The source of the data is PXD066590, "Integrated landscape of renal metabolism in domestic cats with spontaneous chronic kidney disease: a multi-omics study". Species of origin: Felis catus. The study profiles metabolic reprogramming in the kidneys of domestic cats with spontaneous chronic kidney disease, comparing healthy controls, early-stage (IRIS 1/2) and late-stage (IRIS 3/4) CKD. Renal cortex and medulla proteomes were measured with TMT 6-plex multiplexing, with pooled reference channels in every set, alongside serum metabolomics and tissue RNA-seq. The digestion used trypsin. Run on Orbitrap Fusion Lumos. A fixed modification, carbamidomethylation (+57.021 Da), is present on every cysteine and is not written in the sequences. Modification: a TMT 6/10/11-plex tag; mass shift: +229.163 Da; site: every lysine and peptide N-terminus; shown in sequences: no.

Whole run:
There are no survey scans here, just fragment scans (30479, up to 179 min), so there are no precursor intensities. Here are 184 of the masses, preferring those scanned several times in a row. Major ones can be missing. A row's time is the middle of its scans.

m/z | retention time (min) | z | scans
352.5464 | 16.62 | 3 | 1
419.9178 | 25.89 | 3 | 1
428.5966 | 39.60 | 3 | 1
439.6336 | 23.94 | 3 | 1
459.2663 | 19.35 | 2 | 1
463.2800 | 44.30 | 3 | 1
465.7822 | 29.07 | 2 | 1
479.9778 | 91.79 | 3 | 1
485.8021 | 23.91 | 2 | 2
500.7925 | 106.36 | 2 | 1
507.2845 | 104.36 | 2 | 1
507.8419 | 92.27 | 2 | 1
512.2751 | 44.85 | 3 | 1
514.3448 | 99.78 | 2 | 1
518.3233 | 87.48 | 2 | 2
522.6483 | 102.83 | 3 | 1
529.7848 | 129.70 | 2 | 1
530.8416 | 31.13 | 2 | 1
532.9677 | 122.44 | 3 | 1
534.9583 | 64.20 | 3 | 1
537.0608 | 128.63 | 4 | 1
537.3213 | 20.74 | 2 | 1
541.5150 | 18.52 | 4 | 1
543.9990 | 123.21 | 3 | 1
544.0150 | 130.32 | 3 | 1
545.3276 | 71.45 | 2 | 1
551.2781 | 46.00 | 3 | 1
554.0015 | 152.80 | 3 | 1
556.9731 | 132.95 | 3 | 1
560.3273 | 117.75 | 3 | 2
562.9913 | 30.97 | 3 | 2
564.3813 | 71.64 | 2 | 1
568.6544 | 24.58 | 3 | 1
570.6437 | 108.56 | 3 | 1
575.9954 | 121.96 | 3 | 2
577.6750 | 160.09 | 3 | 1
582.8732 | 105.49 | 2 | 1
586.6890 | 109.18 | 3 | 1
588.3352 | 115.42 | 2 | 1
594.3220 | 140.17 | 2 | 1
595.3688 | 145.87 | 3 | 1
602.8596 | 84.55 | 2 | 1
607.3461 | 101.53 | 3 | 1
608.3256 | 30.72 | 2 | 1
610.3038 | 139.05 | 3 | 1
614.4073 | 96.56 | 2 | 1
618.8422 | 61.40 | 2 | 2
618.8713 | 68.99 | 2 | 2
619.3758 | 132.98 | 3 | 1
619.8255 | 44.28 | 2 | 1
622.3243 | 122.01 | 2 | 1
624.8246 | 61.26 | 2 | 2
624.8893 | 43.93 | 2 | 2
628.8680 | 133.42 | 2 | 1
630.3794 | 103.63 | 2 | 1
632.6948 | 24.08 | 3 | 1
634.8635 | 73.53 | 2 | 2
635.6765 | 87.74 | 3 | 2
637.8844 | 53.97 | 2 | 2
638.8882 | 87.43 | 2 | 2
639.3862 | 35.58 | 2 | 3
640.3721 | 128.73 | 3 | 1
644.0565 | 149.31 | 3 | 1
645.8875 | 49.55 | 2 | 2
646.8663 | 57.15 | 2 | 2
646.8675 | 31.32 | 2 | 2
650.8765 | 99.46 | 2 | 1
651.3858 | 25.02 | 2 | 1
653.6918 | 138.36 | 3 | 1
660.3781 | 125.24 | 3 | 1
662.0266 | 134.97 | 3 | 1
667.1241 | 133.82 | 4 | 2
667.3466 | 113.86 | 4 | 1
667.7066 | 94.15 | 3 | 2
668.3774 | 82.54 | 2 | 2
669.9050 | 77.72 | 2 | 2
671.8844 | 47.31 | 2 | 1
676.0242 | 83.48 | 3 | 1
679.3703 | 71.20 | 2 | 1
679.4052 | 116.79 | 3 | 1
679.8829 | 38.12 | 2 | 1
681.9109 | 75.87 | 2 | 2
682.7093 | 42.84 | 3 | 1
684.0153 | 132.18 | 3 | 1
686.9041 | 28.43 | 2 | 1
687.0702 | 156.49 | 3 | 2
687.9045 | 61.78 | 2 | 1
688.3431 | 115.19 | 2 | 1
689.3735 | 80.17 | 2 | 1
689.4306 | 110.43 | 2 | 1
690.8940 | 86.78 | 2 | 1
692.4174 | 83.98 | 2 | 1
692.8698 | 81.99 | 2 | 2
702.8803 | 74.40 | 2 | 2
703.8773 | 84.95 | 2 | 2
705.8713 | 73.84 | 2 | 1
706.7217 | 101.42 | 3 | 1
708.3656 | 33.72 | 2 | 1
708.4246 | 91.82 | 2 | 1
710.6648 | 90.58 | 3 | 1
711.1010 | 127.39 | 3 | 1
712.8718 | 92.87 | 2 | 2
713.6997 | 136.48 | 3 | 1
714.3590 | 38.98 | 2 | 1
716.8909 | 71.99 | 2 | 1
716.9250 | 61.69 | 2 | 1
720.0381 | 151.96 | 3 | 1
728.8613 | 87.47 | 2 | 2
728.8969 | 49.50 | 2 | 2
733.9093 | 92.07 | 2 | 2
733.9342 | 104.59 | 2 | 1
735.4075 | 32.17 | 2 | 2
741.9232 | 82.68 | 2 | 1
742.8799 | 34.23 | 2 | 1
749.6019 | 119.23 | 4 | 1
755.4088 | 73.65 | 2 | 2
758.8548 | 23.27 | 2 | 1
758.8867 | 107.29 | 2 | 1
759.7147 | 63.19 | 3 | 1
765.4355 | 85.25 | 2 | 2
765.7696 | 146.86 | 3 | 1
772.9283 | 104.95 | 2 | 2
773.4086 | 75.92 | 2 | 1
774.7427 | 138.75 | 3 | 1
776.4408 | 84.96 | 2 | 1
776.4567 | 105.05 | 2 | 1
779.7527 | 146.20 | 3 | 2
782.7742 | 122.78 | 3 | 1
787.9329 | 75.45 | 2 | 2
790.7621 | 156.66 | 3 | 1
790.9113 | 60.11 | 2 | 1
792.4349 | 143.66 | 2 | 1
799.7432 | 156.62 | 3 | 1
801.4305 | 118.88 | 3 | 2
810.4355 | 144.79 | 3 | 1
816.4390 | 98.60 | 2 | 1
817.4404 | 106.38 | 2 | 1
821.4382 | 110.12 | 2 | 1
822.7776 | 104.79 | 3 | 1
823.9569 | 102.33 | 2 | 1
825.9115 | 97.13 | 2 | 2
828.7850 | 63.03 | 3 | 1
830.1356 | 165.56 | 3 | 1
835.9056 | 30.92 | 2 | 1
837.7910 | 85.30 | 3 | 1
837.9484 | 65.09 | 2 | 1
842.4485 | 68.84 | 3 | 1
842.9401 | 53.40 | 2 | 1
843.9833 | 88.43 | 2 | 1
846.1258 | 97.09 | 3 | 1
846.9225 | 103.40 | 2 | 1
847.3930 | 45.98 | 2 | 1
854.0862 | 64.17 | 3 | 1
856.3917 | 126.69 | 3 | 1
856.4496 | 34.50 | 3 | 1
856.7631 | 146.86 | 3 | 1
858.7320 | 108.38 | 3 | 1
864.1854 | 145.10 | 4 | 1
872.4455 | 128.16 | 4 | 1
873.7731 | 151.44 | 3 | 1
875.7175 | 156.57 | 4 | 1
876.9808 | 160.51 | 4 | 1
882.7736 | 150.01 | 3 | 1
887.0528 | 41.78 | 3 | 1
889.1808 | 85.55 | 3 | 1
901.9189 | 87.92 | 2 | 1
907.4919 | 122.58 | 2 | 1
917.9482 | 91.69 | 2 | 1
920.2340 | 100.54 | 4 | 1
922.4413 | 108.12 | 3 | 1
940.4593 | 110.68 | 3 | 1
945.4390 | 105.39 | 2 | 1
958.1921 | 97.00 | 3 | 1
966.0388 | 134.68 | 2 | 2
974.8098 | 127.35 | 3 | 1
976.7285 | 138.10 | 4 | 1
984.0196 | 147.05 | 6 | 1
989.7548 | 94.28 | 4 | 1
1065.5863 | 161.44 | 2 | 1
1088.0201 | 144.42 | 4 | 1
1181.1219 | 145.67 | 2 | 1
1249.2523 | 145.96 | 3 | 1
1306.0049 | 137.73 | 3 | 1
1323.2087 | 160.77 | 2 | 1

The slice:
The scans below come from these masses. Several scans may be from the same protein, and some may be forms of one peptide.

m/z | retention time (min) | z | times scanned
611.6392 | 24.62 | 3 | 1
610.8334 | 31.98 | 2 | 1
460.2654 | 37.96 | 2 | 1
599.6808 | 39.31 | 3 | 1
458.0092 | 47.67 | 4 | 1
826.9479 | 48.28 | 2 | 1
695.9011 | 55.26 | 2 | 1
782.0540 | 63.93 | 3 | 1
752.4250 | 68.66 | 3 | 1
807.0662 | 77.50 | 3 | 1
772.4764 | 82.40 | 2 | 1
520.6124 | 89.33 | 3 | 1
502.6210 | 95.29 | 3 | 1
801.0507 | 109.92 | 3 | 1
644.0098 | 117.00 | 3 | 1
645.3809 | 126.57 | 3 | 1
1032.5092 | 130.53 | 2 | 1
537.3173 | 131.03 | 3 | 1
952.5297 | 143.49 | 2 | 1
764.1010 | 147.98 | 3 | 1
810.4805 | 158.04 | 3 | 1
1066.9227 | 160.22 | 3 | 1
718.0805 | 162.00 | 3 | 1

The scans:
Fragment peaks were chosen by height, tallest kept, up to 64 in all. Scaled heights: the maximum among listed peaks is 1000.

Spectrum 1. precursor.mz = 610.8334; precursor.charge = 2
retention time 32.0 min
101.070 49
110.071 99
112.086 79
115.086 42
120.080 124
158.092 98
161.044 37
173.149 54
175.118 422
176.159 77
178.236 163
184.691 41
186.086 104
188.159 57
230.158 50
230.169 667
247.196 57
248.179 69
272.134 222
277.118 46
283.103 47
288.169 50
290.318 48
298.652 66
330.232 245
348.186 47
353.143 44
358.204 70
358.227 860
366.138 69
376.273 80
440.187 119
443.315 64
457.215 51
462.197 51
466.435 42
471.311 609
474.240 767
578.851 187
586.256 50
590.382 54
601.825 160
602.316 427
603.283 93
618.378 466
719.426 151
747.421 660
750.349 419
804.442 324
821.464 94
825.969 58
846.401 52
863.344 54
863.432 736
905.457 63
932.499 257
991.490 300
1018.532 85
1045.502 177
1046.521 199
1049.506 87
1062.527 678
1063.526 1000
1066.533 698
Candidate: QIFEGQNR 0.99
Ion assignments:
101.070 49 Q immonium
110.071 99 n/a
112.086 79 R-17 immonium
115.086 42 n/a
120.080 124 F immonium
158.092 98 y1-17
161.044 37 n/a
173.149 54 n/a
175.118 422 y1
176.159 77 n/a
178.236 163 n/a
184.691 41 n/a
186.086 104 int GQ
188.159 57 n/a
230.158 50 n/a
230.169 667 whole tag
247.196 57 n/a
248.179 69 n/a
272.134 222 y2-17
277.118 46 int FE
283.103 47 n/a
288.169 50 n/a
290.318 48 n/a
298.652 66 n/a
330.232 245 a1
348.186 47 n/a
353.143 44 n/a
358.204 70 n/a
358.227 860 b1
366.138 69 n/a
376.273 80 n/a
440.187 119 n/a
443.315 64 a2
457.215 51 y4-17
462.197 51 int FEGQ
466.435 42 n/a
471.311 609 b2
474.240 767 y4
578.851 187 n/a
586.256 50 y5-17
590.382 54 a3
601.825 160 parent-18^2
602.316 427 parent-17^2
603.283 93 y5
618.378 466 b3
719.426 151 a4
747.421 660 b4
750.349 419 y6
804.442 324 b5
821.464 94 n/a
825.969 58 n/a
846.401 52 y7-17
863.344 54 n/a
863.432 736 y7
905.457 63 n/a
932.499 257 b6
991.490 300 n/a
1018.532 85 n/a
1045.502 177 n/a
1046.521 199 n/a
1049.506 87 n/a
1062.527 678 n/a
1063.526 1000 n/a
1066.533 698 n/a

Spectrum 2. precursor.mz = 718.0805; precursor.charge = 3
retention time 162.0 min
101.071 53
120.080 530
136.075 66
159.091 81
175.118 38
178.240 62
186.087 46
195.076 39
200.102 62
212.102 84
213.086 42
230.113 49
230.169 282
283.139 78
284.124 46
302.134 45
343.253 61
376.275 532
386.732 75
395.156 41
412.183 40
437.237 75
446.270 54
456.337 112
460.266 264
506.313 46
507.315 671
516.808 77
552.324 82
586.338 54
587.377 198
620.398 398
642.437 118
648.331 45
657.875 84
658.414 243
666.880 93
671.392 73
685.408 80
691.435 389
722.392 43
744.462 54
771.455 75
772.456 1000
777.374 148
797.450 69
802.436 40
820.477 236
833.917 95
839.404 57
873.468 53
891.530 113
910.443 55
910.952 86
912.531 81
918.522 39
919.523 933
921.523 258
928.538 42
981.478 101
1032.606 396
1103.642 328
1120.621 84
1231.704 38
Candidate: ILMANFLAQTEALMK 0.99
Ion assignments:
101.071 53 Q immonium
120.080 530 F immonium
136.075 66 n/a
159.091 81 n/a
175.118 38 n/a
178.240 62 n/a
186.087 46 int AN
195.076 39 n/a
200.102 62 int AQ
212.102 84 int QT-18
213.086 42 n/a
230.113 49 int QT
230.169 282 whole tag
283.139 78 n/a
284.124 46 int TEA-18
302.134 45 int TEA
343.253 61 b1
376.275 532 y1
386.732 75 n/a
395.156 41 n/a
412.183 40 n/a
437.237 75 n/a
446.270 54 n/a
456.337 112 b2
460.266 264 n/a
506.313 46 n/a
507.315 671 y2
516.808 77 n/a
552.324 82 n/a
586.338 54 n/a
587.377 198 b3
620.398 398 y3
642.437 118 n/a
648.331 45 n/a
657.875 84 n/a
658.414 243 b4
666.880 93 n/a
671.392 73 n/a
685.408 80 n/a
691.435 389 y4
722.392 43 n/a
744.462 54 a5
771.455 75 n/a
772.456 1000 b5
777.374 148 n/a
797.450 69 n/a
802.436 40 n/a
820.477 236 y5
833.917 95 n/a
839.404 57 n/a
873.468 53 n/a
891.530 113 a6
910.443 55 n/a
910.952 86 n/a
912.531 81 n/a
918.522 39 n/a
919.523 933 b6
921.523 258 y6
928.538 42 n/a
981.478 101 n/a
1032.606 396 b7
1103.642 328 b8
1120.621 84 y8
1231.704 38 b9

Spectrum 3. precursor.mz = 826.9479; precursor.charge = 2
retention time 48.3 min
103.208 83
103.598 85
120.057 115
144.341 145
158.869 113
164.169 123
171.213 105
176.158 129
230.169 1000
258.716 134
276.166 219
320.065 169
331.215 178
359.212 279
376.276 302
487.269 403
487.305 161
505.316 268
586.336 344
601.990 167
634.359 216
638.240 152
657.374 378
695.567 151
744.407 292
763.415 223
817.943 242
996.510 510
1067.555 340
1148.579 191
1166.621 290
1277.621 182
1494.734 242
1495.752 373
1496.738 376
Candidate: EQVASFQEEK 0.99
Ion assignments:
103.208 83 n/a
103.598 85 n/a
120.057 115 n/a
144.341 145 n/a
158.869 113 n/a
164.169 123 n/a
171.213 105 n/a
176.158 129 n/a
230.169 1000 whole tag
258.716 134 n/a
276.166 219 n/a
320.065 169 n/a
331.215 178 a1
359.212 279 b1
376.276 302 y1
487.269 403 b2
487.305 161 y2-18
505.316 268 y2
586.336 344 b3
601.990 167 n/a
634.359 216 y3
638.240 152 n/a
657.374 378 b4
695.567 151 n/a
744.407 292 b5
763.415 223 n/a
817.943 242 parent-18^2
996.510 510 y6
1067.555 340 y7
1148.579 191 b8
1166.621 290 y8
1277.621 182 b9
1494.734 242 n/a
1495.752 373 n/a
1496.738 376 n/a

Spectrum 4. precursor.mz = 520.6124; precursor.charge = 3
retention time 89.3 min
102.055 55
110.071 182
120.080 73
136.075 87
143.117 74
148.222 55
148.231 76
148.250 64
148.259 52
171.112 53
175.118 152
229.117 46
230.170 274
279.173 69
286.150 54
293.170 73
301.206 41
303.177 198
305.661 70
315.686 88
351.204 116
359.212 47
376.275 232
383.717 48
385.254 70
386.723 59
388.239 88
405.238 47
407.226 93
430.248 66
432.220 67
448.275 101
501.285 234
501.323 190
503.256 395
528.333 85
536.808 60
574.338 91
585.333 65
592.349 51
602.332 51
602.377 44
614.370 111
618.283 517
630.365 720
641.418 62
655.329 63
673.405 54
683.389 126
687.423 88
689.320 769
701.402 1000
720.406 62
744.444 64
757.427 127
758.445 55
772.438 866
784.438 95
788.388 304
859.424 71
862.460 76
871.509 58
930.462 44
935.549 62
Candidate: ASLEAAVADAEQR 0.99
Ion assignments:
102.055 55 E immonium
110.071 182 n/a
120.080 73 n/a
136.075 87 n/a
143.117 74 int AV-28
148.222 55 n/a
148.231 76 n/a
148.250 64 n/a
148.259 52 n/a
171.112 53 int AV
175.118 152 y1
229.117 46 n/a
230.170 274 whole tag
279.173 69 n/a
286.150 54 y2-17
293.170 73 n/a
301.206 41 b1
303.177 198 y2
305.661 70 n/a
315.686 88 n/a
351.204 116 n/a
359.212 47 n/a
376.275 232 n/a
383.717 48 n/a
385.254 70 n/a
386.723 59 n/a
388.239 88 b2
405.238 47 n/a
407.226 93 n/a
430.248 66 n/a
432.220 67 y3
448.275 101 n/a
501.285 234 n/a
501.323 190 b3
503.256 395 y4
528.333 85 n/a
536.808 60 n/a
574.338 91 n/a
585.333 65 n/a
592.349 51 n/a
602.332 51 n/a
602.377 44 n/a
614.370 111 n/a
618.283 517 y5
630.365 720 b4
641.418 62 n/a
655.329 63 n/a
673.405 54 a5
683.389 126 b5-18
687.423 88 n/a
689.320 769 y6
701.402 1000 b5
720.406 62 n/a
744.444 64 a6
757.427 127 n/a
758.445 55 n/a
772.438 866 b6
784.438 95 n/a
788.388 304 y7
859.424 71 y8
862.460 76 n/a
871.509 58 b7
930.462 44 y9
935.549 62 n/a

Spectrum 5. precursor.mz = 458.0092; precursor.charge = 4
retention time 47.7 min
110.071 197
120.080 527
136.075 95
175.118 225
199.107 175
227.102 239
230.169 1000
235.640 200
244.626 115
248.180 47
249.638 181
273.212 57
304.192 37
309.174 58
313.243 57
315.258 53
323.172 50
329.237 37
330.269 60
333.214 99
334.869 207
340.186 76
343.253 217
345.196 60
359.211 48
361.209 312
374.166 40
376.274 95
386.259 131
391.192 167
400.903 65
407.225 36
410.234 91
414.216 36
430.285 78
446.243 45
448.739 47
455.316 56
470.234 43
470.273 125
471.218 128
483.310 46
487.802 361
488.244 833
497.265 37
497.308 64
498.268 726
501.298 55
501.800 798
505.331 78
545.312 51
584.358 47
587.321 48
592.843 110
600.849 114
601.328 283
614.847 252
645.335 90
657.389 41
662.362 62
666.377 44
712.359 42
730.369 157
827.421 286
Candidate: MHFKPELPSER 0.99
Ion assignments:
110.071 197 H immonium
120.080 527 F immonium
136.075 95 n/a
175.118 225 y1
199.107 175 int PE-28
227.102 239 int PE
230.169 1000 whole tag
235.640 200 n/a
244.626 115 y4^2
248.180 47 n/a
249.638 181 b2^2
273.212 57 n/a
304.192 37 n/a
309.174 58 n/a
313.243 57 n/a
315.258 53 n/a
323.172 50 b3^2
329.237 37 n/a
330.269 60 n/a
333.214 99 a1
334.869 207 b4^3
340.186 76 int PEL
343.253 217 n/a
345.196 60 n/a
359.211 48 n/a
361.209 312 b1
374.166 40 y3-17
376.274 95 n/a
386.259 131 n/a
391.192 167 y3
400.903 65 n/a
407.225 36 n/a
410.234 91 b6^3
414.216 36 y7^2
430.285 78 n/a
446.243 45 n/a
448.739 47 n/a
455.316 56 int KP
470.234 43 y4-18
470.273 125 a2
471.218 128 y4-17
483.310 46 n/a
487.802 361 n/a
488.244 833 y4
497.265 37 n/a
497.308 64 n/a
498.268 726 b2
501.298 55 n/a
501.800 798 b4^2
505.331 78 int FK
545.312 51 n/a
584.358 47 int KPE
587.321 48 n/a
592.843 110 y8^2
600.849 114 n/a
601.328 283 y5
614.847 252 b6^2
645.335 90 b3
657.389 41 n/a
662.362 62 n/a
666.377 44 y9^2
712.359 42 y6-18
730.369 157 y6
827.421 286 y7

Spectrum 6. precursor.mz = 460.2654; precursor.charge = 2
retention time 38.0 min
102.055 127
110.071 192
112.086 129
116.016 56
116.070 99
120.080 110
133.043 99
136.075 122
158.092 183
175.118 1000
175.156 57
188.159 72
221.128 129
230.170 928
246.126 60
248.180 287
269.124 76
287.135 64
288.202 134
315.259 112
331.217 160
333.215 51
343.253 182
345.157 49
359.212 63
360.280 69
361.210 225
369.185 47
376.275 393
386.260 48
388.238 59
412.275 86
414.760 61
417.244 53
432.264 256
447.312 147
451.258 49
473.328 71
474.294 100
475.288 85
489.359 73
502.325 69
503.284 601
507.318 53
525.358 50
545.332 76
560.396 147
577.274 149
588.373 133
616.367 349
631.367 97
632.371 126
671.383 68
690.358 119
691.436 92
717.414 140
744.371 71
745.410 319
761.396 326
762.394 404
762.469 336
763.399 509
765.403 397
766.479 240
Candidate: unassigned

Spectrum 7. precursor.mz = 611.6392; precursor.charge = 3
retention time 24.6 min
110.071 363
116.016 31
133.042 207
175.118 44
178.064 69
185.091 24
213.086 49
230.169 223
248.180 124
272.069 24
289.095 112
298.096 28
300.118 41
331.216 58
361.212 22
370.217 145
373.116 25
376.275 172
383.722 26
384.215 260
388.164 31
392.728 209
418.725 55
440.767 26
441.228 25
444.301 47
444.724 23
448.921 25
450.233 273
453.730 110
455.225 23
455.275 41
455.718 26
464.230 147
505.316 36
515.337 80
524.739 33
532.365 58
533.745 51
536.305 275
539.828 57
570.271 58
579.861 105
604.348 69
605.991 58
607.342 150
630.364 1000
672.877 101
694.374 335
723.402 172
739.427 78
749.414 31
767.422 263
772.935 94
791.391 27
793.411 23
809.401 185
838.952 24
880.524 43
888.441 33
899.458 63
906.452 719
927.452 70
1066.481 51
Candidate: TIADHCPDSACK 0.99
Ion assignments:
110.071 363 H immonium
116.016 31 n/a
133.042 207 C(cam) immonium
175.118 44 n/a
178.064 69 n/a
185.091 24 int PD-28
213.086 49 int PD
230.169 223 whole tag
248.180 124 n/a
272.069 24 n/a
289.095 112 n/a
298.096 28 int HC
300.118 41 int PDS
331.216 58 b1
361.212 22 n/a
370.217 145 n/a
373.116 25 int CPD
376.275 172 y1
383.722 26 n/a
384.215 260 b5^2
388.164 31 n/a
392.728 209 n/a
418.725 55 n/a
440.767 26 n/a
441.228 25 n/a
444.301 47 b2
444.724 23 y6-18^2
448.921 25 n/a
450.233 273 n/a
453.730 110 y6^2
455.225 23 b6-18^2
455.275 41 n/a
455.718 26 n/a
464.230 147 b6^2
505.316 36 n/a
515.337 80 b3
524.739 33 y7-18^2
532.365 58 n/a
533.745 51 y7^2
536.305 275 y2
539.828 57 n/a
570.271 58 b8^2
579.861 105 n/a
604.348 69 n/a
605.991 58 n/a
607.342 150 y3
630.364 1000 b4
672.877 101 n/a
694.374 335 y4
723.402 172 n/a
739.427 78 a5
749.414 31 b5-18
767.422 263 b5
772.935 94 n/a
791.391 27 y5-18
793.411 23 n/a
809.401 185 y5
838.952 24 n/a
880.524 43 n/a
888.441 33 y6-18
899.458 63 a6
906.452 719 y6
927.452 70 b6
1066.481 51 y7

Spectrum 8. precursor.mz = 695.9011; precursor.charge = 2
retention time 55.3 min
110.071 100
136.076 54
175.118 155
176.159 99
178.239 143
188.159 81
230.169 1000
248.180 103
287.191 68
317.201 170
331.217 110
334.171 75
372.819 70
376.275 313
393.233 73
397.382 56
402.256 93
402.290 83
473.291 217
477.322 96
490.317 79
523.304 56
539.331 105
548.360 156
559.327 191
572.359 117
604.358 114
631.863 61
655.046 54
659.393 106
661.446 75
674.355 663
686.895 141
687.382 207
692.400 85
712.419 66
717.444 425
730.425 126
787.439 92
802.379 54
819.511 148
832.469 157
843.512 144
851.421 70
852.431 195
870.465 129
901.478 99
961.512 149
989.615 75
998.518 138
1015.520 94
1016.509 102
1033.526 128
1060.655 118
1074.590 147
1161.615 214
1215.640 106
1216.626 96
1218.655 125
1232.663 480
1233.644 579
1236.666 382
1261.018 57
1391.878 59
Candidate: SQ(deam)LDINNK 0.98
Ion assignments:
110.071 100 n/a
136.076 54 n/a
175.118 155 n/a
176.159 99 n/a
178.239 143 n/a
188.159 81 n/a
230.169 1000 whole tag
248.180 103 n/a
287.191 68 n/a
317.201 170 b1
331.217 110 n/a
334.171 75 n/a
372.819 70 n/a
376.275 313 y1
393.233 73 n/a
397.382 56 n/a
402.256 93 n/a
402.290 83 n/a
473.291 217 n/a
477.322 96 n/a
490.317 79 y2
523.304 56 n/a
539.331 105 n/a
548.360 156 n/a
559.327 191 b3
572.359 117 n/a
604.358 114 y3
631.863 61 n/a
655.046 54 n/a
659.393 106 n/a
661.446 75 n/a
674.355 663 b4
686.895 141 parent-18^2
687.382 207 parent-17^2
692.400 85 n/a
712.419 66 n/a
717.444 425 y4
730.425 126 n/a
787.439 92 b5
802.379 54 n/a
819.511 148 n/a
832.469 157 y5
843.512 144 n/a
851.421 70 n/a
852.431 195 n/a
870.465 129 n/a
901.478 99 b6
961.512 149 n/a
989.615 75 n/a
998.518 138 n/a
1015.520 94 b7
1016.509 102 n/a
1033.526 128 n/a
1060.655 118 n/a
1074.590 147 y7
1161.615 214 n/a
1215.640 106 n/a
1216.626 96 n/a
1218.655 125 n/a
1232.663 480 n/a
1233.644 579 n/a
1236.666 382 n/a
1261.018 57 n/a
1391.878 59 n/a

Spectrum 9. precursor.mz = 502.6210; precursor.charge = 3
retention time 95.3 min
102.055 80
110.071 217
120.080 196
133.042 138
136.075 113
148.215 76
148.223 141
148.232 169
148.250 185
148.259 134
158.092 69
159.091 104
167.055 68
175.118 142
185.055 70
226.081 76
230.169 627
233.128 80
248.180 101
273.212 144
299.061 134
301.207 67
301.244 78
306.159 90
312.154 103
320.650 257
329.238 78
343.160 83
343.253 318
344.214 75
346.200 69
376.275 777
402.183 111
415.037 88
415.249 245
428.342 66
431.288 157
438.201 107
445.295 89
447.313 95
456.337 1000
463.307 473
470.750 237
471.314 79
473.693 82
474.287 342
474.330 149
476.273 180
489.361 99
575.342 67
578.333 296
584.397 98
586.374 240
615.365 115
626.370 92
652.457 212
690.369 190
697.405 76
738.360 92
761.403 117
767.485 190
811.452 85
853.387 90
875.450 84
Candidate: LLPVDCDSK at M+1 0.99
Ion assignments:
102.055 80 n/a
110.071 217 n/a
120.080 196 n/a
133.042 138 C(cam) immonium
136.075 113 n/a
148.215 76 n/a
148.223 141 n/a
148.232 169 n/a
148.250 185 n/a
148.259 134 n/a
158.092 69 n/a
159.091 104 n/a
167.055 68 n/a
175.118 142 n/a
185.055 70 n/a
226.081 76 n/a
230.169 627 whole tag
233.128 80 n/a
248.180 101 n/a
273.212 144 n/a
299.061 134 n/a
301.207 67 n/a
301.244 78 n/a
306.159 90 n/a
312.154 103 int PVD
320.650 257 n/a
329.238 78 n/a
343.160 83 n/a
343.253 318 b1
344.214 75 n/a
346.200 69 n/a
376.275 777 y1
402.183 111 n/a
415.037 88 n/a
415.249 245 n/a
428.342 66 a2
431.288 157 n/a
438.201 107 n/a
445.295 89 y2-18
447.313 95 n/a
456.337 1000 b2
463.307 473 y2
470.750 237 n/a
471.314 79 n/a
473.693 82 n/a
474.287 342 n/a
474.330 149 n/a
476.273 180 n/a
489.361 99 n/a
575.342 67 n/a
578.333 296 y3
584.397 98 n/a
586.374 240 n/a
615.365 115 n/a
626.370 92 n/a
652.457 212 b4
690.369 190 n/a
697.405 76 n/a
738.360 92 y4
761.403 117 n/a
767.485 190 b5
811.452 85 n/a
853.387 90 y5
875.450 84 n/a

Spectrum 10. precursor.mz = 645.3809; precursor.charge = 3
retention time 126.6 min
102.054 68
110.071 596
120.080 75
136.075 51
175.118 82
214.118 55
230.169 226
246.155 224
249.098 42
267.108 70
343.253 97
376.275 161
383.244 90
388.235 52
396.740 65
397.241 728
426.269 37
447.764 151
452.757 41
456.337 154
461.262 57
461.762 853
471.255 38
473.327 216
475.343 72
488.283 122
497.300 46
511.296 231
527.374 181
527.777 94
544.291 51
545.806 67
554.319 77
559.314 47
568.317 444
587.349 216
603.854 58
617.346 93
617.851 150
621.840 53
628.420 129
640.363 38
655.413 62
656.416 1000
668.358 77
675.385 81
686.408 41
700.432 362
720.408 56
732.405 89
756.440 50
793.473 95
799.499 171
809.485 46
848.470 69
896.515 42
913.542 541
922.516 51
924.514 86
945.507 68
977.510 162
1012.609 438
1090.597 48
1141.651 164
Candidate: LLAEHEVNVLVLEAR 0.99
Ion assignments:
102.054 68 E immonium
110.071 596 H immonium
120.080 75 n/a
136.075 51 n/a
175.118 82 y1
214.118 55 int VN
230.169 226 whole tag
246.155 224 y2
249.098 42 int EH-18
267.108 70 int EH
343.253 97 b1
376.275 161 n/a
383.244 90 n/a
388.235 52 b5-18^2
396.740 65 n/a
397.241 728 b5^2
426.269 37 int VNVL
447.764 151 n/a
452.757 41 b6-18^2
456.337 154 b2
461.262 57 n/a
461.762 853 b6^2
471.255 38 y4-17
473.327 216 n/a
475.343 72 n/a
488.283 122 y4
497.300 46 n/a
511.296 231 b7^2
527.374 181 b3
527.777 94 n/a
544.291 51 n/a
545.806 67 n/a
554.319 77 n/a
559.314 47 b8-18^2
568.317 444 b8^2
587.349 216 y5
603.854 58 n/a
617.346 93 n/a
617.851 150 b9^2
621.840 53 n/a
628.420 129 a4
640.363 38 n/a
655.413 62 n/a
656.416 1000 b4
668.358 77 n/a
675.385 81 n/a
686.408 41 n/a
700.432 362 y6
720.408 56 n/a
732.405 89 n/a
756.440 50 n/a
793.473 95 b5
799.499 171 y7
809.485 46 n/a
848.470 69 n/a
896.515 42 y8-17
913.542 541 y8
922.516 51 b6
924.514 86 n/a
945.507 68 n/a
977.510 162 n/a
1012.609 438 y9
1090.597 48 n/a
1141.651 164 y10

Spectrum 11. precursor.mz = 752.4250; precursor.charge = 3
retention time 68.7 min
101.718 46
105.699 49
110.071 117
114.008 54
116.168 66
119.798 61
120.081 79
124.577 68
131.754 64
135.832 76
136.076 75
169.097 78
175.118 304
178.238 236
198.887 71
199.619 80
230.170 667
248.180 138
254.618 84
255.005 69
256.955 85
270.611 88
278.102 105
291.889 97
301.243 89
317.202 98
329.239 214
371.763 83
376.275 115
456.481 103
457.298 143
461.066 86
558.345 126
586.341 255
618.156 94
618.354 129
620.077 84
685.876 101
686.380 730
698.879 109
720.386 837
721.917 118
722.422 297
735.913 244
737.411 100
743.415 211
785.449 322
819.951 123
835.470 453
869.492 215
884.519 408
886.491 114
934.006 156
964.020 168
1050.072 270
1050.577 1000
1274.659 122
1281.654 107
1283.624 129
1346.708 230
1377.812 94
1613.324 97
Candidate: VQEPESKDVPAVEITR 0.99
Ion assignments:
101.718 46 n/a
105.699 49 n/a
110.071 117 n/a
114.008 54 n/a
116.168 66 n/a
119.798 61 n/a
120.081 79 n/a
124.577 68 n/a
131.754 64 n/a
135.832 76 n/a
136.076 75 n/a
169.097 78 n/a
175.118 304 y1
178.238 236 n/a
198.887 71 n/a
199.619 80 n/a
230.170 667 whole tag
248.180 138 n/a
254.618 84 n/a
255.005 69 n/a
256.955 85 n/a
270.611 88 n/a
278.102 105 n/a
291.889 97 n/a
301.243 89 a1
317.202 98 n/a
329.239 214 b1
371.763 83 n/a
376.275 115 n/a
456.481 103 n/a
457.298 143 b2
461.066 86 n/a
558.345 126 a3
586.341 255 b3
618.156 94 n/a
618.354 129 n/a
620.077 84 n/a
685.876 101 n/a
686.380 730 b8^2
698.879 109 n/a
720.386 837 n/a
721.917 118 n/a
722.422 297 y11^2
735.913 244 b9^2
737.411 100 n/a
743.415 211 n/a
785.449 322 y7
819.951 123 b11^2
835.470 453 y13^2
869.492 215 b12^2
884.519 408 y8
886.491 114 n/a
934.006 156 b13^2
964.020 168 y15^2
1050.072 270 n/a
1050.577 1000 n/a
1274.659 122 n/a
1281.654 107 n/a
1283.624 129 n/a
1346.708 230 n/a
1377.812 94 n/a
1613.324 97 n/a

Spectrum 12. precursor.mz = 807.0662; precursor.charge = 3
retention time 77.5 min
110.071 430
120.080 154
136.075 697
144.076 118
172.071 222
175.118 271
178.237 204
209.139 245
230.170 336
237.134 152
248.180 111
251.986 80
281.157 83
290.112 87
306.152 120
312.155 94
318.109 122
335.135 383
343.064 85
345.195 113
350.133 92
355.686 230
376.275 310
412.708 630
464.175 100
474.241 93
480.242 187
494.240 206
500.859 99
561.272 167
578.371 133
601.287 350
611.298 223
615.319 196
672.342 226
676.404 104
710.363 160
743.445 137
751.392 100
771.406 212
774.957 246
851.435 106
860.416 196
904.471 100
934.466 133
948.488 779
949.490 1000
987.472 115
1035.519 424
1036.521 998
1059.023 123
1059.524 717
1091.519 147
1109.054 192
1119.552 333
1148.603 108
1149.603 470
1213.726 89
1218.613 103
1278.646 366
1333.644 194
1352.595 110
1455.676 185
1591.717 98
Candidate: N(deam)EHVNYVDVGGAYVGPTQNR 0.99
Ion assignments:
110.071 430 H immonium
120.080 154 n/a
136.075 697 Y immonium
144.076 118 n/a
172.071 222 n/a
175.118 271 y1
178.237 204 n/a
209.139 245 n/a
230.170 336 whole tag
237.134 152 n/a
248.180 111 n/a
251.986 80 n/a
281.157 83 n/a
290.112 87 n/a
306.152 120 b3^2
312.155 94 n/a
318.109 122 n/a
335.135 383 n/a
343.064 85 n/a
345.195 113 b1
350.133 92 n/a
355.686 230 b4^2
376.275 310 n/a
412.708 630 b5^2
464.175 100 n/a
474.241 93 b2
480.242 187 n/a
494.240 206 b6^2
500.859 99 n/a
561.272 167 n/a
578.371 133 n/a
601.287 350 b8^2
611.298 223 b3
615.319 196 y5
672.342 226 y6
676.404 104 n/a
710.363 160 b4
743.445 137 n/a
751.392 100 n/a
771.406 212 y7
774.957 246 n/a
851.435 106 n/a
860.416 196 n/a
904.471 100 n/a
934.466 133 y8
948.488 779 n/a
949.490 1000 n/a
987.472 115 b6
1035.519 424 n/a
1036.521 998 n/a
1059.023 123 n/a
1059.524 717 n/a
1091.519 147 n/a
1109.054 192 n/a
1119.552 333 y11
1148.603 108 n/a
1149.603 470 n/a
1213.726 89 n/a
1218.613 103 y12
1278.646 366 n/a
1333.644 194 y13
1352.595 110 n/a
1455.676 185 n/a
1591.717 98 n/a

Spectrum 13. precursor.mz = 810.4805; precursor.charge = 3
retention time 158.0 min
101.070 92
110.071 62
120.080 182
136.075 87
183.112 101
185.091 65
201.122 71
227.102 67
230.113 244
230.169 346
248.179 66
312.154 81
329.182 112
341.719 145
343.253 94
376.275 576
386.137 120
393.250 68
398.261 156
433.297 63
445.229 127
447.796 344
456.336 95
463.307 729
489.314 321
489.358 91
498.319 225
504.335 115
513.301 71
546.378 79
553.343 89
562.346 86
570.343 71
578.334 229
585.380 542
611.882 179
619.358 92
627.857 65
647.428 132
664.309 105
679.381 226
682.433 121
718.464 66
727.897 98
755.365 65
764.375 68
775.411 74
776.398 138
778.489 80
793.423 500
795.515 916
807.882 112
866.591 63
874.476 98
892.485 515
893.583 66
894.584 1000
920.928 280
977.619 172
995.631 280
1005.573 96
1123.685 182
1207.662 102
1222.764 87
Candidate: LLEPLVTQVTTLVNTN(deam)SK 0.99
Ion assignments:
101.070 92 Q immonium
110.071 62 n/a
120.080 182 n/a
136.075 87 n/a
183.112 101 int VT-18
185.091 65 n/a
201.122 71 int VT
227.102 67 int EP
230.113 244 int TQ
230.169 346 whole tag
248.179 66 n/a
312.154 81 n/a
329.182 112 int VTQ
341.719 145 n/a
343.253 94 b1
376.275 576 y1
386.137 120 n/a
393.250 68 n/a
398.261 156 n/a
433.297 63 n/a
445.229 127 n/a
447.796 344 n/a
456.336 95 b2
463.307 729 y2
489.314 321 n/a
489.358 91 n/a
498.319 225 n/a
504.335 115 n/a
513.301 71 n/a
546.378 79 n/a
553.343 89 n/a
562.346 86 n/a
570.343 71 n/a
578.334 229 y3
585.380 542 b3
611.882 179 n/a
619.358 92 n/a
627.857 65 n/a
647.428 132 n/a
664.309 105 n/a
679.381 226 y4
682.433 121 b4
718.464 66 n/a
727.897 98 n/a
755.365 65 n/a
764.375 68 n/a
775.411 74 y5-18
776.398 138 y5-17
778.489 80 n/a
793.423 500 y5
795.515 916 b5
807.882 112 n/a
866.591 63 a6
874.476 98 y6-18
892.485 515 y6
893.583 66 n/a
894.584 1000 b6
920.928 280 n/a
977.619 172 b7-18
995.631 280 b7
1005.573 96 y7
1123.685 182 b8
1207.662 102 y9
1222.764 87 b9

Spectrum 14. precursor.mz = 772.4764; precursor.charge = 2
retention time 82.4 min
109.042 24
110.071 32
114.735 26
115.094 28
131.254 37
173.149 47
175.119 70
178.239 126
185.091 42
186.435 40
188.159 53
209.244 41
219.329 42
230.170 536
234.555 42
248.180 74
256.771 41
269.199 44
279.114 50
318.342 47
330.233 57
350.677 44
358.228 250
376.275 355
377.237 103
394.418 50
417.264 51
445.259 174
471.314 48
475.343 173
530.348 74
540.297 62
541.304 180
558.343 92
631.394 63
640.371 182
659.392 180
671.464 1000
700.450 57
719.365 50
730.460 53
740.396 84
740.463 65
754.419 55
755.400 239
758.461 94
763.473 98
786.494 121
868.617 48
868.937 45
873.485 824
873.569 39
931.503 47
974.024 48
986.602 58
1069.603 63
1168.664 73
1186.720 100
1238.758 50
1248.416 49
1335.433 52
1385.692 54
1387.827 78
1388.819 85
Candidate: QSLTVDPVVK 0.99
Ion assignments:
109.042 24 n/a
110.071 32 n/a
114.735 26 n/a
115.094 28 n/a
131.254 37 n/a
173.149 47 n/a
175.119 70 n/a
178.239 126 n/a
185.091 42 n/a
186.435 40 n/a
188.159 53 n/a
209.244 41 n/a
219.329 42 n/a
230.170 536 whole tag
234.555 42 n/a
248.180 74 n/a
256.771 41 n/a
269.199 44 n/a
279.114 50 n/a
318.342 47 n/a
330.233 57 a1
350.677 44 n/a
358.228 250 b1
376.275 355 y1
377.237 103 n/a
394.418 50 n/a
417.264 51 a2
445.259 174 b2
471.314 48 n/a
475.343 173 y2
530.348 74 a3
540.297 62 n/a
541.304 180 n/a
558.343 92 b3
631.394 63 a4
640.371 182 n/a
659.392 180 b4
671.464 1000 y4
700.450 57 n/a
719.365 50 n/a
730.460 53 a5
740.396 84 n/a
740.463 65 n/a
754.419 55 n/a
755.400 239 n/a
758.461 94 b5
763.473 98 parent-18^2
786.494 121 y5
868.617 48 n/a
868.937 45 n/a
873.485 824 b6
873.569 39 n/a
931.503 47 n/a
974.024 48 n/a
986.602 58 y7
1069.603 63 b8
1168.664 73 b9
1186.720 100 y9
1238.758 50 n/a
1248.416 49 n/a
1335.433 52 n/a
1385.692 54 n/a
1387.827 78 n/a
1388.819 85 n/a

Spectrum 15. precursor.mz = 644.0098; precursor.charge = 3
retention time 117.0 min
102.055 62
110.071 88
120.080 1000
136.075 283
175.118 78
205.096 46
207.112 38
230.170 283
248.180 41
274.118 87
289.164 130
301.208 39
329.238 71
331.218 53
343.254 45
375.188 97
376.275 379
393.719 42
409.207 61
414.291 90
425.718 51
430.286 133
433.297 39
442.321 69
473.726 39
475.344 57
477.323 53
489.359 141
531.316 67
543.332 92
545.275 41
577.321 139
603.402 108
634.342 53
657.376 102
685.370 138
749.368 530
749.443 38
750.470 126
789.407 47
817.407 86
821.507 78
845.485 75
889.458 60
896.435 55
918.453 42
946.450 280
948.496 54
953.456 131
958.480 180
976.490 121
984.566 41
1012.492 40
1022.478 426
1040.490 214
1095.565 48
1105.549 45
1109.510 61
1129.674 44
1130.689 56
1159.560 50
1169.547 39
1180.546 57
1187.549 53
Candidate: AIENCEYAFNLK 0.99
Ion assignments:
102.055 62 E immonium
110.071 88 n/a
120.080 1000 F immonium
136.075 283 Y immonium
175.118 78 n/a
205.096 46 n/a
207.112 38 n/a
230.170 283 whole tag
248.180 41 n/a
274.118 87 n/a
289.164 130 n/a
301.208 39 b1
329.238 71 n/a
331.218 53 n/a
343.254 45 n/a
375.188 97 n/a
376.275 379 y1
393.719 42 n/a
409.207 61 n/a
414.291 90 b2
425.718 51 n/a
430.286 133 n/a
433.297 39 n/a
442.321 69 n/a
473.726 39 n/a
475.344 57 n/a
477.323 53 n/a
489.359 141 y2
531.316 67 n/a
543.332 92 b3
545.275 41 n/a
577.321 139 n/a
603.402 108 y3
634.342 53 n/a
657.376 102 b4
685.370 138 n/a
749.368 530 n/a
749.443 38 n/a
750.470 126 y4
789.407 47 a5
817.407 86 b5
821.507 78 y5
845.485 75 n/a
889.458 60 n/a
896.435 55 n/a
918.453 42 a6
946.450 280 b6
948.496 54 n/a
953.456 131 n/a
958.480 180 n/a
976.490 121 n/a
984.566 41 y6
1012.492 40 n/a
1022.478 426 n/a
1040.490 214 n/a
1095.565 48 n/a
1105.549 45 n/a
1109.510 61 b7
1129.674 44 n/a
1130.689 56 n/a
1159.560 50 n/a
1169.547 39 n/a
1180.546 57 b8
1187.549 53 n/a

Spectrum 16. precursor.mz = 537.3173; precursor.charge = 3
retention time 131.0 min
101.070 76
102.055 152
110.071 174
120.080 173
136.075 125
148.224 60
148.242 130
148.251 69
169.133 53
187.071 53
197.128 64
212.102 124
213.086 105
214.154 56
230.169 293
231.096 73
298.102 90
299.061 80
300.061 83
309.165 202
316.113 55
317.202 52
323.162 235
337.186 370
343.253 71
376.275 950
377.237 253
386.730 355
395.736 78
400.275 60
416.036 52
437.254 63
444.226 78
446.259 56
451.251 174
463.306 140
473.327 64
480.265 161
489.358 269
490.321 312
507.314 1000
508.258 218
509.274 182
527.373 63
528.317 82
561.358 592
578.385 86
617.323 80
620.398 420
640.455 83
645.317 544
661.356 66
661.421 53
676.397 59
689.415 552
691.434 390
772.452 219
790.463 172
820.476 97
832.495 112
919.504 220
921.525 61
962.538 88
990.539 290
Against scan 2, this peptide measures about 542.29 Da lighter. Recurring here: that scan's y1, y2, y3, y4, y5 and y6. Shifted by that mass: that scan's b6 to 377.24 (b1 here), b7 to 490.32 (b2 here), b8 to 561.36 (b3 here), b9 to 689.42 (b4 here).
Candidate: FLAQTEALMK 0.99
Ion assignments:
101.070 76 Q immonium
102.055 152 E immonium
110.071 174 n/a
120.080 173 F immonium
136.075 125 n/a
148.224 60 n/a
148.242 130 n/a
148.251 69 n/a
169.133 53 n/a
187.071 53 n/a
197.128 64 n/a
212.102 124 n/a
213.086 105 int TE-18
214.154 56 n/a
230.169 293 whole tag
231.096 73 int TE
298.102 90 n/a
299.061 80 n/a
300.061 83 n/a
309.165 202 n/a
316.113 55 n/a
317.202 52 n/a
323.162 235 n/a
337.186 370 n/a
343.253 71 n/a
376.275 950 y1
377.237 253 b1
386.730 355 n/a
395.736 78 n/a
400.275 60 n/a
416.036 52 n/a
437.254 63 n/a
444.226 78 n/a
446.259 56 n/a
451.251 174 n/a
463.306 140 n/a
473.327 64 n/a
480.265 161 n/a
489.358 269 n/a
490.321 312 b2
507.314 1000 y2
508.258 218 n/a
509.274 182 n/a
527.373 63 n/a
528.317 82 n/a
561.358 592 b3
578.385 86 n/a
617.323 80 n/a
620.398 420 y3
640.455 83 n/a
645.317 544 n/a
661.356 66 n/a
661.421 53 a4
676.397 59 n/a
689.415 552 b4
691.434 390 y4
772.452 219 b5-18
790.463 172 b5
820.476 97 y5
832.495 112 n/a
919.504 220 b6
921.525 61 y6
962.538 88 n/a
990.539 290 b7

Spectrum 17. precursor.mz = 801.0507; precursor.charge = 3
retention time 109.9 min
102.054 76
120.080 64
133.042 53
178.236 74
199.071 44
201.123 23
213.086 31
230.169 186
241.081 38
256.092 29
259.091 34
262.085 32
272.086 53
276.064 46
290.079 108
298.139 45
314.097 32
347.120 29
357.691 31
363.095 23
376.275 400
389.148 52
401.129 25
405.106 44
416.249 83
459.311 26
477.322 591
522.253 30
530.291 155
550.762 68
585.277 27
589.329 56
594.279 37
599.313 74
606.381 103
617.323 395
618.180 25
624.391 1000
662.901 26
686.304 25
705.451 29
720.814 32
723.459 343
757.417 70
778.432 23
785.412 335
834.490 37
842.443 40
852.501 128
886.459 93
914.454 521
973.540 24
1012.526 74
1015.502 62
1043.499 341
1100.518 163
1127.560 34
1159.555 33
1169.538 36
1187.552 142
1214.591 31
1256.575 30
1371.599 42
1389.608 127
Candidate: WNSPAEEGSSDCEVFTK 0.99
Ion assignments:
102.054 76 E immonium
120.080 64 F immonium
133.042 53 C(cam) immonium
178.236 74 n/a
199.071 44 n/a
201.123 23 n/a
213.086 31 n/a
230.169 186 whole tag
241.081 38 int EE-18
256.092 29 n/a
259.091 34 int EE
262.085 32 int CE-28
272.086 53 n/a
276.064 46 int DC
290.079 108 int CE
298.139 45 int PAE
314.097 32 n/a
347.120 29 int GSSD
357.691 31 n/a
363.095 23 int SDC
376.275 400 y1
389.148 52 int CEV
401.129 25 n/a
405.106 44 int DCE
416.249 83 b1
459.311 26 y2-18
477.322 591 y2
522.253 30 n/a
530.291 155 b2
550.762 68 n/a
585.277 27 n/a
589.329 56 a3
594.279 37 n/a
599.313 74 b3-18
606.381 103 y3-18
617.323 395 b3
618.180 25 n/a
624.391 1000 y3
662.901 26 n/a
686.304 25 n/a
705.451 29 y4-18
720.814 32 n/a
723.459 343 y4
757.417 70 a5
778.432 23 n/a
785.412 335 b5
834.490 37 y5-18
842.443 40 n/a
852.501 128 y5
886.459 93 a6
914.454 521 b6
973.540 24 n/a
1012.526 74 y6
1015.502 62 a7
1043.499 341 b7
1100.518 163 b8
1127.560 34 y7
1159.555 33 a9
1169.538 36 b9-18
1187.552 142 b9
1214.591 31 y8
1256.575 30 b10-18
1371.599 42 b11-18
1389.608 127 b11

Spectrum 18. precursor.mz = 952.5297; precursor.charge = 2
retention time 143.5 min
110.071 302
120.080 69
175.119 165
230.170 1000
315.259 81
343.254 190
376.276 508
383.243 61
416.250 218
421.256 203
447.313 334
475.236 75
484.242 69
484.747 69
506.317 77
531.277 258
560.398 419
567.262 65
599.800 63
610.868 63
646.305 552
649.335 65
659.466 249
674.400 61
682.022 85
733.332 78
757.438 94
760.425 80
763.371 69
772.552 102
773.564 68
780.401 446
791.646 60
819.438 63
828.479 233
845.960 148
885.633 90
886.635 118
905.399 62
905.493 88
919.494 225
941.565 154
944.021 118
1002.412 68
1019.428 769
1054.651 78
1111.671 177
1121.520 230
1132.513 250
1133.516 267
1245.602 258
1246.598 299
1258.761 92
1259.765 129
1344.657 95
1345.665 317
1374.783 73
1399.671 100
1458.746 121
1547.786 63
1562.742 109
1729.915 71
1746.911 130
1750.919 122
Candidate: WDDSGNDIIVLAK 0.99
Ion assignments:
110.071 302 n/a
120.080 69 n/a
175.119 165 n/a
230.170 1000 whole tag
315.259 81 n/a
343.254 190 n/a
376.276 508 y1
383.243 61 n/a
416.250 218 b1
421.256 203 n/a
447.313 334 y2
475.236 75 n/a
484.242 69 n/a
484.747 69 n/a
506.317 77 n/a
531.277 258 b2
560.398 419 y3
567.262 65 n/a
599.800 63 n/a
610.868 63 n/a
646.305 552 b3
649.335 65 n/a
659.466 249 y4
674.400 61 n/a
682.022 85 n/a
733.332 78 b4
757.438 94 n/a
760.425 80 n/a
763.371 69 n/a
772.552 102 y5
773.564 68 n/a
780.401 446 n/a
791.646 60 n/a
819.438 63 n/a
828.479 233 n/a
845.960 148 n/a
885.633 90 y6
886.635 118 n/a
905.399 62 n/a
905.493 88 n/a
919.494 225 n/a
941.565 154 n/a
944.021 118 parent-17^2
1002.412 68 n/a
1019.428 769 b7
1054.651 78 n/a
1111.671 177 n/a
1121.520 230 n/a
1132.513 250 b8
1133.516 267 b8 iso1
1245.602 258 b9
1246.598 299 b9 iso1
1258.761 92 y10
1259.765 129 y10 iso1
1344.657 95 b10
1345.665 317 n/a
1374.783 73 n/a
1399.671 100 n/a
1458.746 121 n/a
1547.786 63 n/a
1562.742 109 n/a
1729.915 71 n/a
1746.911 130 n/a
1750.919 122 n/a

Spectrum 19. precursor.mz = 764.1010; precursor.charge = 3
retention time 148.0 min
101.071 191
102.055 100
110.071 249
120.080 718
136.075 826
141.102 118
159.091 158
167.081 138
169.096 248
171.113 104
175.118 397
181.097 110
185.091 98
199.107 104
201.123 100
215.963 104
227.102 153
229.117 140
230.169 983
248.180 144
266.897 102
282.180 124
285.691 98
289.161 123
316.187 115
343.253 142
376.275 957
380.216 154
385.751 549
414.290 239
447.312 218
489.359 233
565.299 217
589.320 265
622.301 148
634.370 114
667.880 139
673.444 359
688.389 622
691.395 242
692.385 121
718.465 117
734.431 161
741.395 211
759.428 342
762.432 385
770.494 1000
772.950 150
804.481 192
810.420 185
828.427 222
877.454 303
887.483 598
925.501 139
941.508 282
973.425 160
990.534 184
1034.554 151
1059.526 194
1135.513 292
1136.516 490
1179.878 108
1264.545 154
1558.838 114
Candidate: DLMVAQFSTPSLPPSLK at M+1 0.99
Ion assignments:
101.071 191 Q immonium
102.055 100 n/a
110.071 249 n/a
120.080 718 F immonium
136.075 826 n/a
141.102 118 n/a
159.091 158 n/a
167.081 138 n/a
169.096 248 n/a
171.113 104 n/a
175.118 397 n/a
181.097 110 n/a
185.091 98 n/a
199.107 104 n/a
201.123 100 n/a
215.963 104 n/a
227.102 153 n/a
229.117 140 n/a
230.169 983 whole tag
248.180 144 n/a
266.897 102 n/a
282.180 124 n/a
285.691 98 n/a
289.161 123 n/a
316.187 115 n/a
343.253 142 n/a
376.275 957 y1
380.216 154 n/a
385.751 549 y5^2
414.290 239 n/a
447.312 218 n/a
489.359 233 y2
565.299 217 n/a
589.320 265 b3
622.301 148 n/a
634.370 114 n/a
667.880 139 n/a
673.444 359 y4
688.389 622 b4
691.395 242 n/a
692.385 121 n/a
718.465 117 n/a
734.431 161 n/a
741.395 211 n/a
759.428 342 b5
762.432 385 n/a
770.494 1000 y5
772.950 150 n/a
804.481 192 n/a
810.420 185 n/a
828.427 222 n/a
877.454 303 n/a
887.483 598 b6
925.501 139 n/a
941.508 282 n/a
973.425 160 n/a
990.534 184 n/a
1034.554 151 b7
1059.526 194 n/a
1135.513 292 n/a
1136.516 490 n/a
1179.878 108 n/a
1264.545 154 n/a
1558.838 114 n/a

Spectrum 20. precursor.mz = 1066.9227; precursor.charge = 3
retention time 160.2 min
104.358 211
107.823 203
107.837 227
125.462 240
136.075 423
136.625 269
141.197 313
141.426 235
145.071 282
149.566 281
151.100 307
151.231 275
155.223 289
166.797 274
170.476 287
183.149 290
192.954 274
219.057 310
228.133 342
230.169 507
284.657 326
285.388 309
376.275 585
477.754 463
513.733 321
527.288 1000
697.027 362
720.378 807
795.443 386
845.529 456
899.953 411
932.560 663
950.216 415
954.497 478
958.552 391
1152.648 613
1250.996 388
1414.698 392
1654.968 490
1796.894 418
Candidate: HTIMAGNVVTGEMVEELILSGADIIK 0.90
Ion assignments:
104.358 211 n/a
107.823 203 n/a
107.837 227 n/a
125.462 240 n/a
136.075 423 n/a
136.625 269 n/a
141.197 313 n/a
141.426 235 n/a
145.071 282 n/a
149.566 281 n/a
151.100 307 n/a
151.231 275 n/a
155.223 289 n/a
166.797 274 n/a
170.476 287 n/a
183.149 290 n/a
192.954 274 n/a
219.057 310 n/a
228.133 342 n/a
230.169 507 whole tag
284.657 326 n/a
285.388 309 n/a
376.275 585 y1
477.754 463 b7^2
513.733 321 n/a
527.288 1000 b8^2
697.027 362 n/a
720.378 807 b12^2
795.443 386 n/a
845.529 456 y6
899.953 411 b15^2
932.560 663 y7
950.216 415 n/a
954.497 478 b7
958.552 391 n/a
1152.648 613 b9
1250.996 388 n/a
1414.698 392 n/a
1654.968 490 n/a
1796.894 418 n/a

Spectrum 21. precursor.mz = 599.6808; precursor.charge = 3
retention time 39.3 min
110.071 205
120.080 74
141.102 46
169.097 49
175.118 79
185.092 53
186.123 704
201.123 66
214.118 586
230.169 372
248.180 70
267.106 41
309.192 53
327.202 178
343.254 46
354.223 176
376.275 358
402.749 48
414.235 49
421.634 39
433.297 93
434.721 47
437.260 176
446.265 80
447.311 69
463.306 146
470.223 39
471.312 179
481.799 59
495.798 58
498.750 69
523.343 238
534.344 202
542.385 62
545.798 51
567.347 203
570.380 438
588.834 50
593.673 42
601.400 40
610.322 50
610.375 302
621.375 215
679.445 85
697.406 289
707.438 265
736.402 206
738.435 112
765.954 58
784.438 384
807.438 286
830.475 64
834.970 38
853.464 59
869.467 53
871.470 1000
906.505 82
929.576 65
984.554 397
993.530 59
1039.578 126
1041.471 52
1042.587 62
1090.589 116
Candidate: LGAVHPSVADSASK 0.99
Ion assignments:
110.071 205 H immonium
120.080 74 n/a
141.102 46 n/a
169.097 49 n/a
175.118 79 n/a
185.092 53 n/a
186.123 704 n/a
201.123 66 n/a
214.118 586 n/a
230.169 372 whole tag
248.180 70 n/a
267.106 41 n/a
309.192 53 n/a
327.202 178 n/a
343.254 46 b1
354.223 176 b5^2
376.275 358 y1
402.749 48 b6^2
414.235 49 n/a
421.634 39 n/a
433.297 93 n/a
434.721 47 n/a
437.260 176 b7-18^2
446.265 80 b7^2
447.311 69 n/a
463.306 146 y2
470.223 39 int PSVAD
471.312 179 b3
481.799 59 n/a
495.798 58 b8^2
498.750 69 n/a
523.343 238 n/a
534.344 202 y3
542.385 62 a4
545.798 51 y9^2
567.347 203 n/a
570.380 438 b4
588.834 50 b10^2
593.673 42 parent-18^3
601.400 40 n/a
610.322 50 n/a
610.375 302 n/a
621.375 215 y4
679.445 85 a5
697.406 289 n/a
707.438 265 b5
736.402 206 y5
738.435 112 n/a
765.954 58 n/a
784.438 384 n/a
807.438 286 y6
830.475 64 n/a
834.970 38 n/a
853.464 59 n/a
869.467 53 n/a
871.470 1000 n/a
906.505 82 y7
929.576 65 n/a
984.554 397 n/a
993.530 59 y8
1039.578 126 n/a
1041.471 52 n/a
1042.587 62 n/a
1090.589 116 y9

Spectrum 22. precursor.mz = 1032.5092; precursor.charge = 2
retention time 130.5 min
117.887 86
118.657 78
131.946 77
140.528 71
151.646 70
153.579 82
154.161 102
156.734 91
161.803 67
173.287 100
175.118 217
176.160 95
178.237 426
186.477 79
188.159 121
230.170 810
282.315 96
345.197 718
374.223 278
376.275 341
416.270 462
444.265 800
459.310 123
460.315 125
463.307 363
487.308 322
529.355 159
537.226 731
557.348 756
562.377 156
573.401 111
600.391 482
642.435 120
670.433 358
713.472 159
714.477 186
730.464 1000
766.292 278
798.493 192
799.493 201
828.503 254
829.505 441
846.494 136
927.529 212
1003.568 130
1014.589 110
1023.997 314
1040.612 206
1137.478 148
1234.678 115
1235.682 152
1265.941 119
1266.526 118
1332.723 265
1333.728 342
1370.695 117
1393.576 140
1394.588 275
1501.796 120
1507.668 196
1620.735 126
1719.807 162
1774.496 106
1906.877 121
Candidate: unidentified

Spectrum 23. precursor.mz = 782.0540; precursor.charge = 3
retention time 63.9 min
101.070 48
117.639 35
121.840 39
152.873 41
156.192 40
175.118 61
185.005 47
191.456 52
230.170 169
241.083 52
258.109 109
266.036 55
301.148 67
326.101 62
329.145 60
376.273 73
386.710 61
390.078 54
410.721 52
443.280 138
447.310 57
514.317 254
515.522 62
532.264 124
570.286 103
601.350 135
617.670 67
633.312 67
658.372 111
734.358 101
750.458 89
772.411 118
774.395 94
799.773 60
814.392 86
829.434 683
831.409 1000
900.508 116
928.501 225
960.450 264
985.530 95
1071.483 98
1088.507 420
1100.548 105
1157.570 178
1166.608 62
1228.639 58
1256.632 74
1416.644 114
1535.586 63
Candidate: NVASGGGGVGDGVQEPTTGNWR 0.99
Ion assignments:
101.070 48 Q immonium
117.639 35 n/a
121.840 39 n/a
152.873 41 n/a
156.192 40 n/a
175.118 61 y1
185.005 47 n/a
191.456 52 n/a
230.170 169 whole tag
241.083 52 n/a
258.109 109 int QE
266.036 55 n/a
301.148 67 n/a
326.101 62 n/a
329.145 60 int GVGD
376.273 73 n/a
386.710 61 n/a
390.078 54 n/a
410.721 52 n/a
443.280 138 b2
447.310 57 n/a
514.317 254 b3
515.522 62 n/a
532.264 124 y4
570.286 103 n/a
601.350 135 b4
617.670 67 n/a
633.312 67 y5
658.372 111 b5
734.358 101 y6
750.458 89 n/a
772.411 118 b7
774.395 94 n/a
799.773 60 n/a
814.392 86 y7-17
829.434 683 b8
831.409 1000 y7
900.508 116 a9
928.501 225 b9
960.450 264 y8
985.530 95 b10
1071.483 98 y9-17
1088.507 420 y9
1100.548 105 b11
1157.570 178 b12
1166.608 62 n/a
1228.639 58 a13
1256.632 74 b13
1416.644 114 y13
1535.586 63 n/a

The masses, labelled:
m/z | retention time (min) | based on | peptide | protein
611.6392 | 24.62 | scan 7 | TIADHCPDSACK | CTNNA1
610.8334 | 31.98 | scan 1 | QIFEGQNR | LMAN1
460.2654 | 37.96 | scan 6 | unknown | -
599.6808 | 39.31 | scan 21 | LGAVHPSVADSASK | ACAD9
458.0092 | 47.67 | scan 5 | MHFKPELPSER | MAOA
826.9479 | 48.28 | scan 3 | EQVASFQEEK | CTNNA1
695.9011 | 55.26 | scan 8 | SQ(deam)LDINNK | Dynamin-1-like protein (A0ABI7Y544)
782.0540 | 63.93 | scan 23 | NVASGGGGVGDGVQEPTTGNWR | Dynamin-1-like protein (A0ABI7Y544)
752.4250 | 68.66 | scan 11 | VQEPESKDVPAVEITR | MAOA
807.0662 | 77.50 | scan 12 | N(deam)EHVNYVDVGGAYVGPTQNR | MAOA
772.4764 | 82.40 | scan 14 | QSLTVDPVVK | HSPA4
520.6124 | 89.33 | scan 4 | ASLEAAVADAEQR | KRT8 (or a close relative)
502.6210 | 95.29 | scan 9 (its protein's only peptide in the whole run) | LLPVDCDSK at M+1 | LEMD2 (rests on one peptide)
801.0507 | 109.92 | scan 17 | WNSPAEEGSSDCEVFTK | HSPA4
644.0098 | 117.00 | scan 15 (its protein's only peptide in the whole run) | AIENCEYAFNLK | SMAD2 (rests on one peptide)
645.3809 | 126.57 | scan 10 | LLAEHEVNVLVLEAR | MAOA
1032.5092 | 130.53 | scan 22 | unknown | -
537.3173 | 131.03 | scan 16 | FLAQTEALMK | GPI
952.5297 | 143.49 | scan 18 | WDDSGNDIIVLAK | CTNNA1
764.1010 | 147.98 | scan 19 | DLMVAQFSTPSLPPSLK at M+1 | RNF123
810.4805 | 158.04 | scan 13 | LLEPLVTQVTTLVNTN(deam)SK | CTNNA1
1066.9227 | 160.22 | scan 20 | HTIMAGNVVTGEMVEELILSGADIIK | GMPR
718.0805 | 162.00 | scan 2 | ILMANFLAQTEALMK | GPI

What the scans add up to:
- Scans 2 and 16: 2 peptides of Glucose-6-phosphate isomerase (GPI, A0ABI7XMM7). These scans cover residues 504-518 of its 638 residues.
- Scans 3, 7, 13 and 18: 4 peptides of Catenin alpha 1 (CTNNA1, A0ABI7ZCV9). These scans cover residues 28-45, 708-717, 727-739 and 784-795 of its 928 residues.
- Scans 5, 10, 11 and 12: 4 peptides of Amine oxidase (MAOA, A0ABI7VTN5). These scans cover residues 630-644, 656-675, 880-890 and 1072-1087 of its 1126 residues.
- Scans 8 and 23: 2 peptides of Dynamin-1-like protein (A0ABI7Y544). These scans cover residues 300-307 and 621-642 of its 788 residues.
- Scans 14 and 17: 2 peptides of Heat shock 70 kDa protein 4 (HSPA4, A0ABI7ZTF3). These scans cover residues 424-440 and 773-782 of its 858 residues.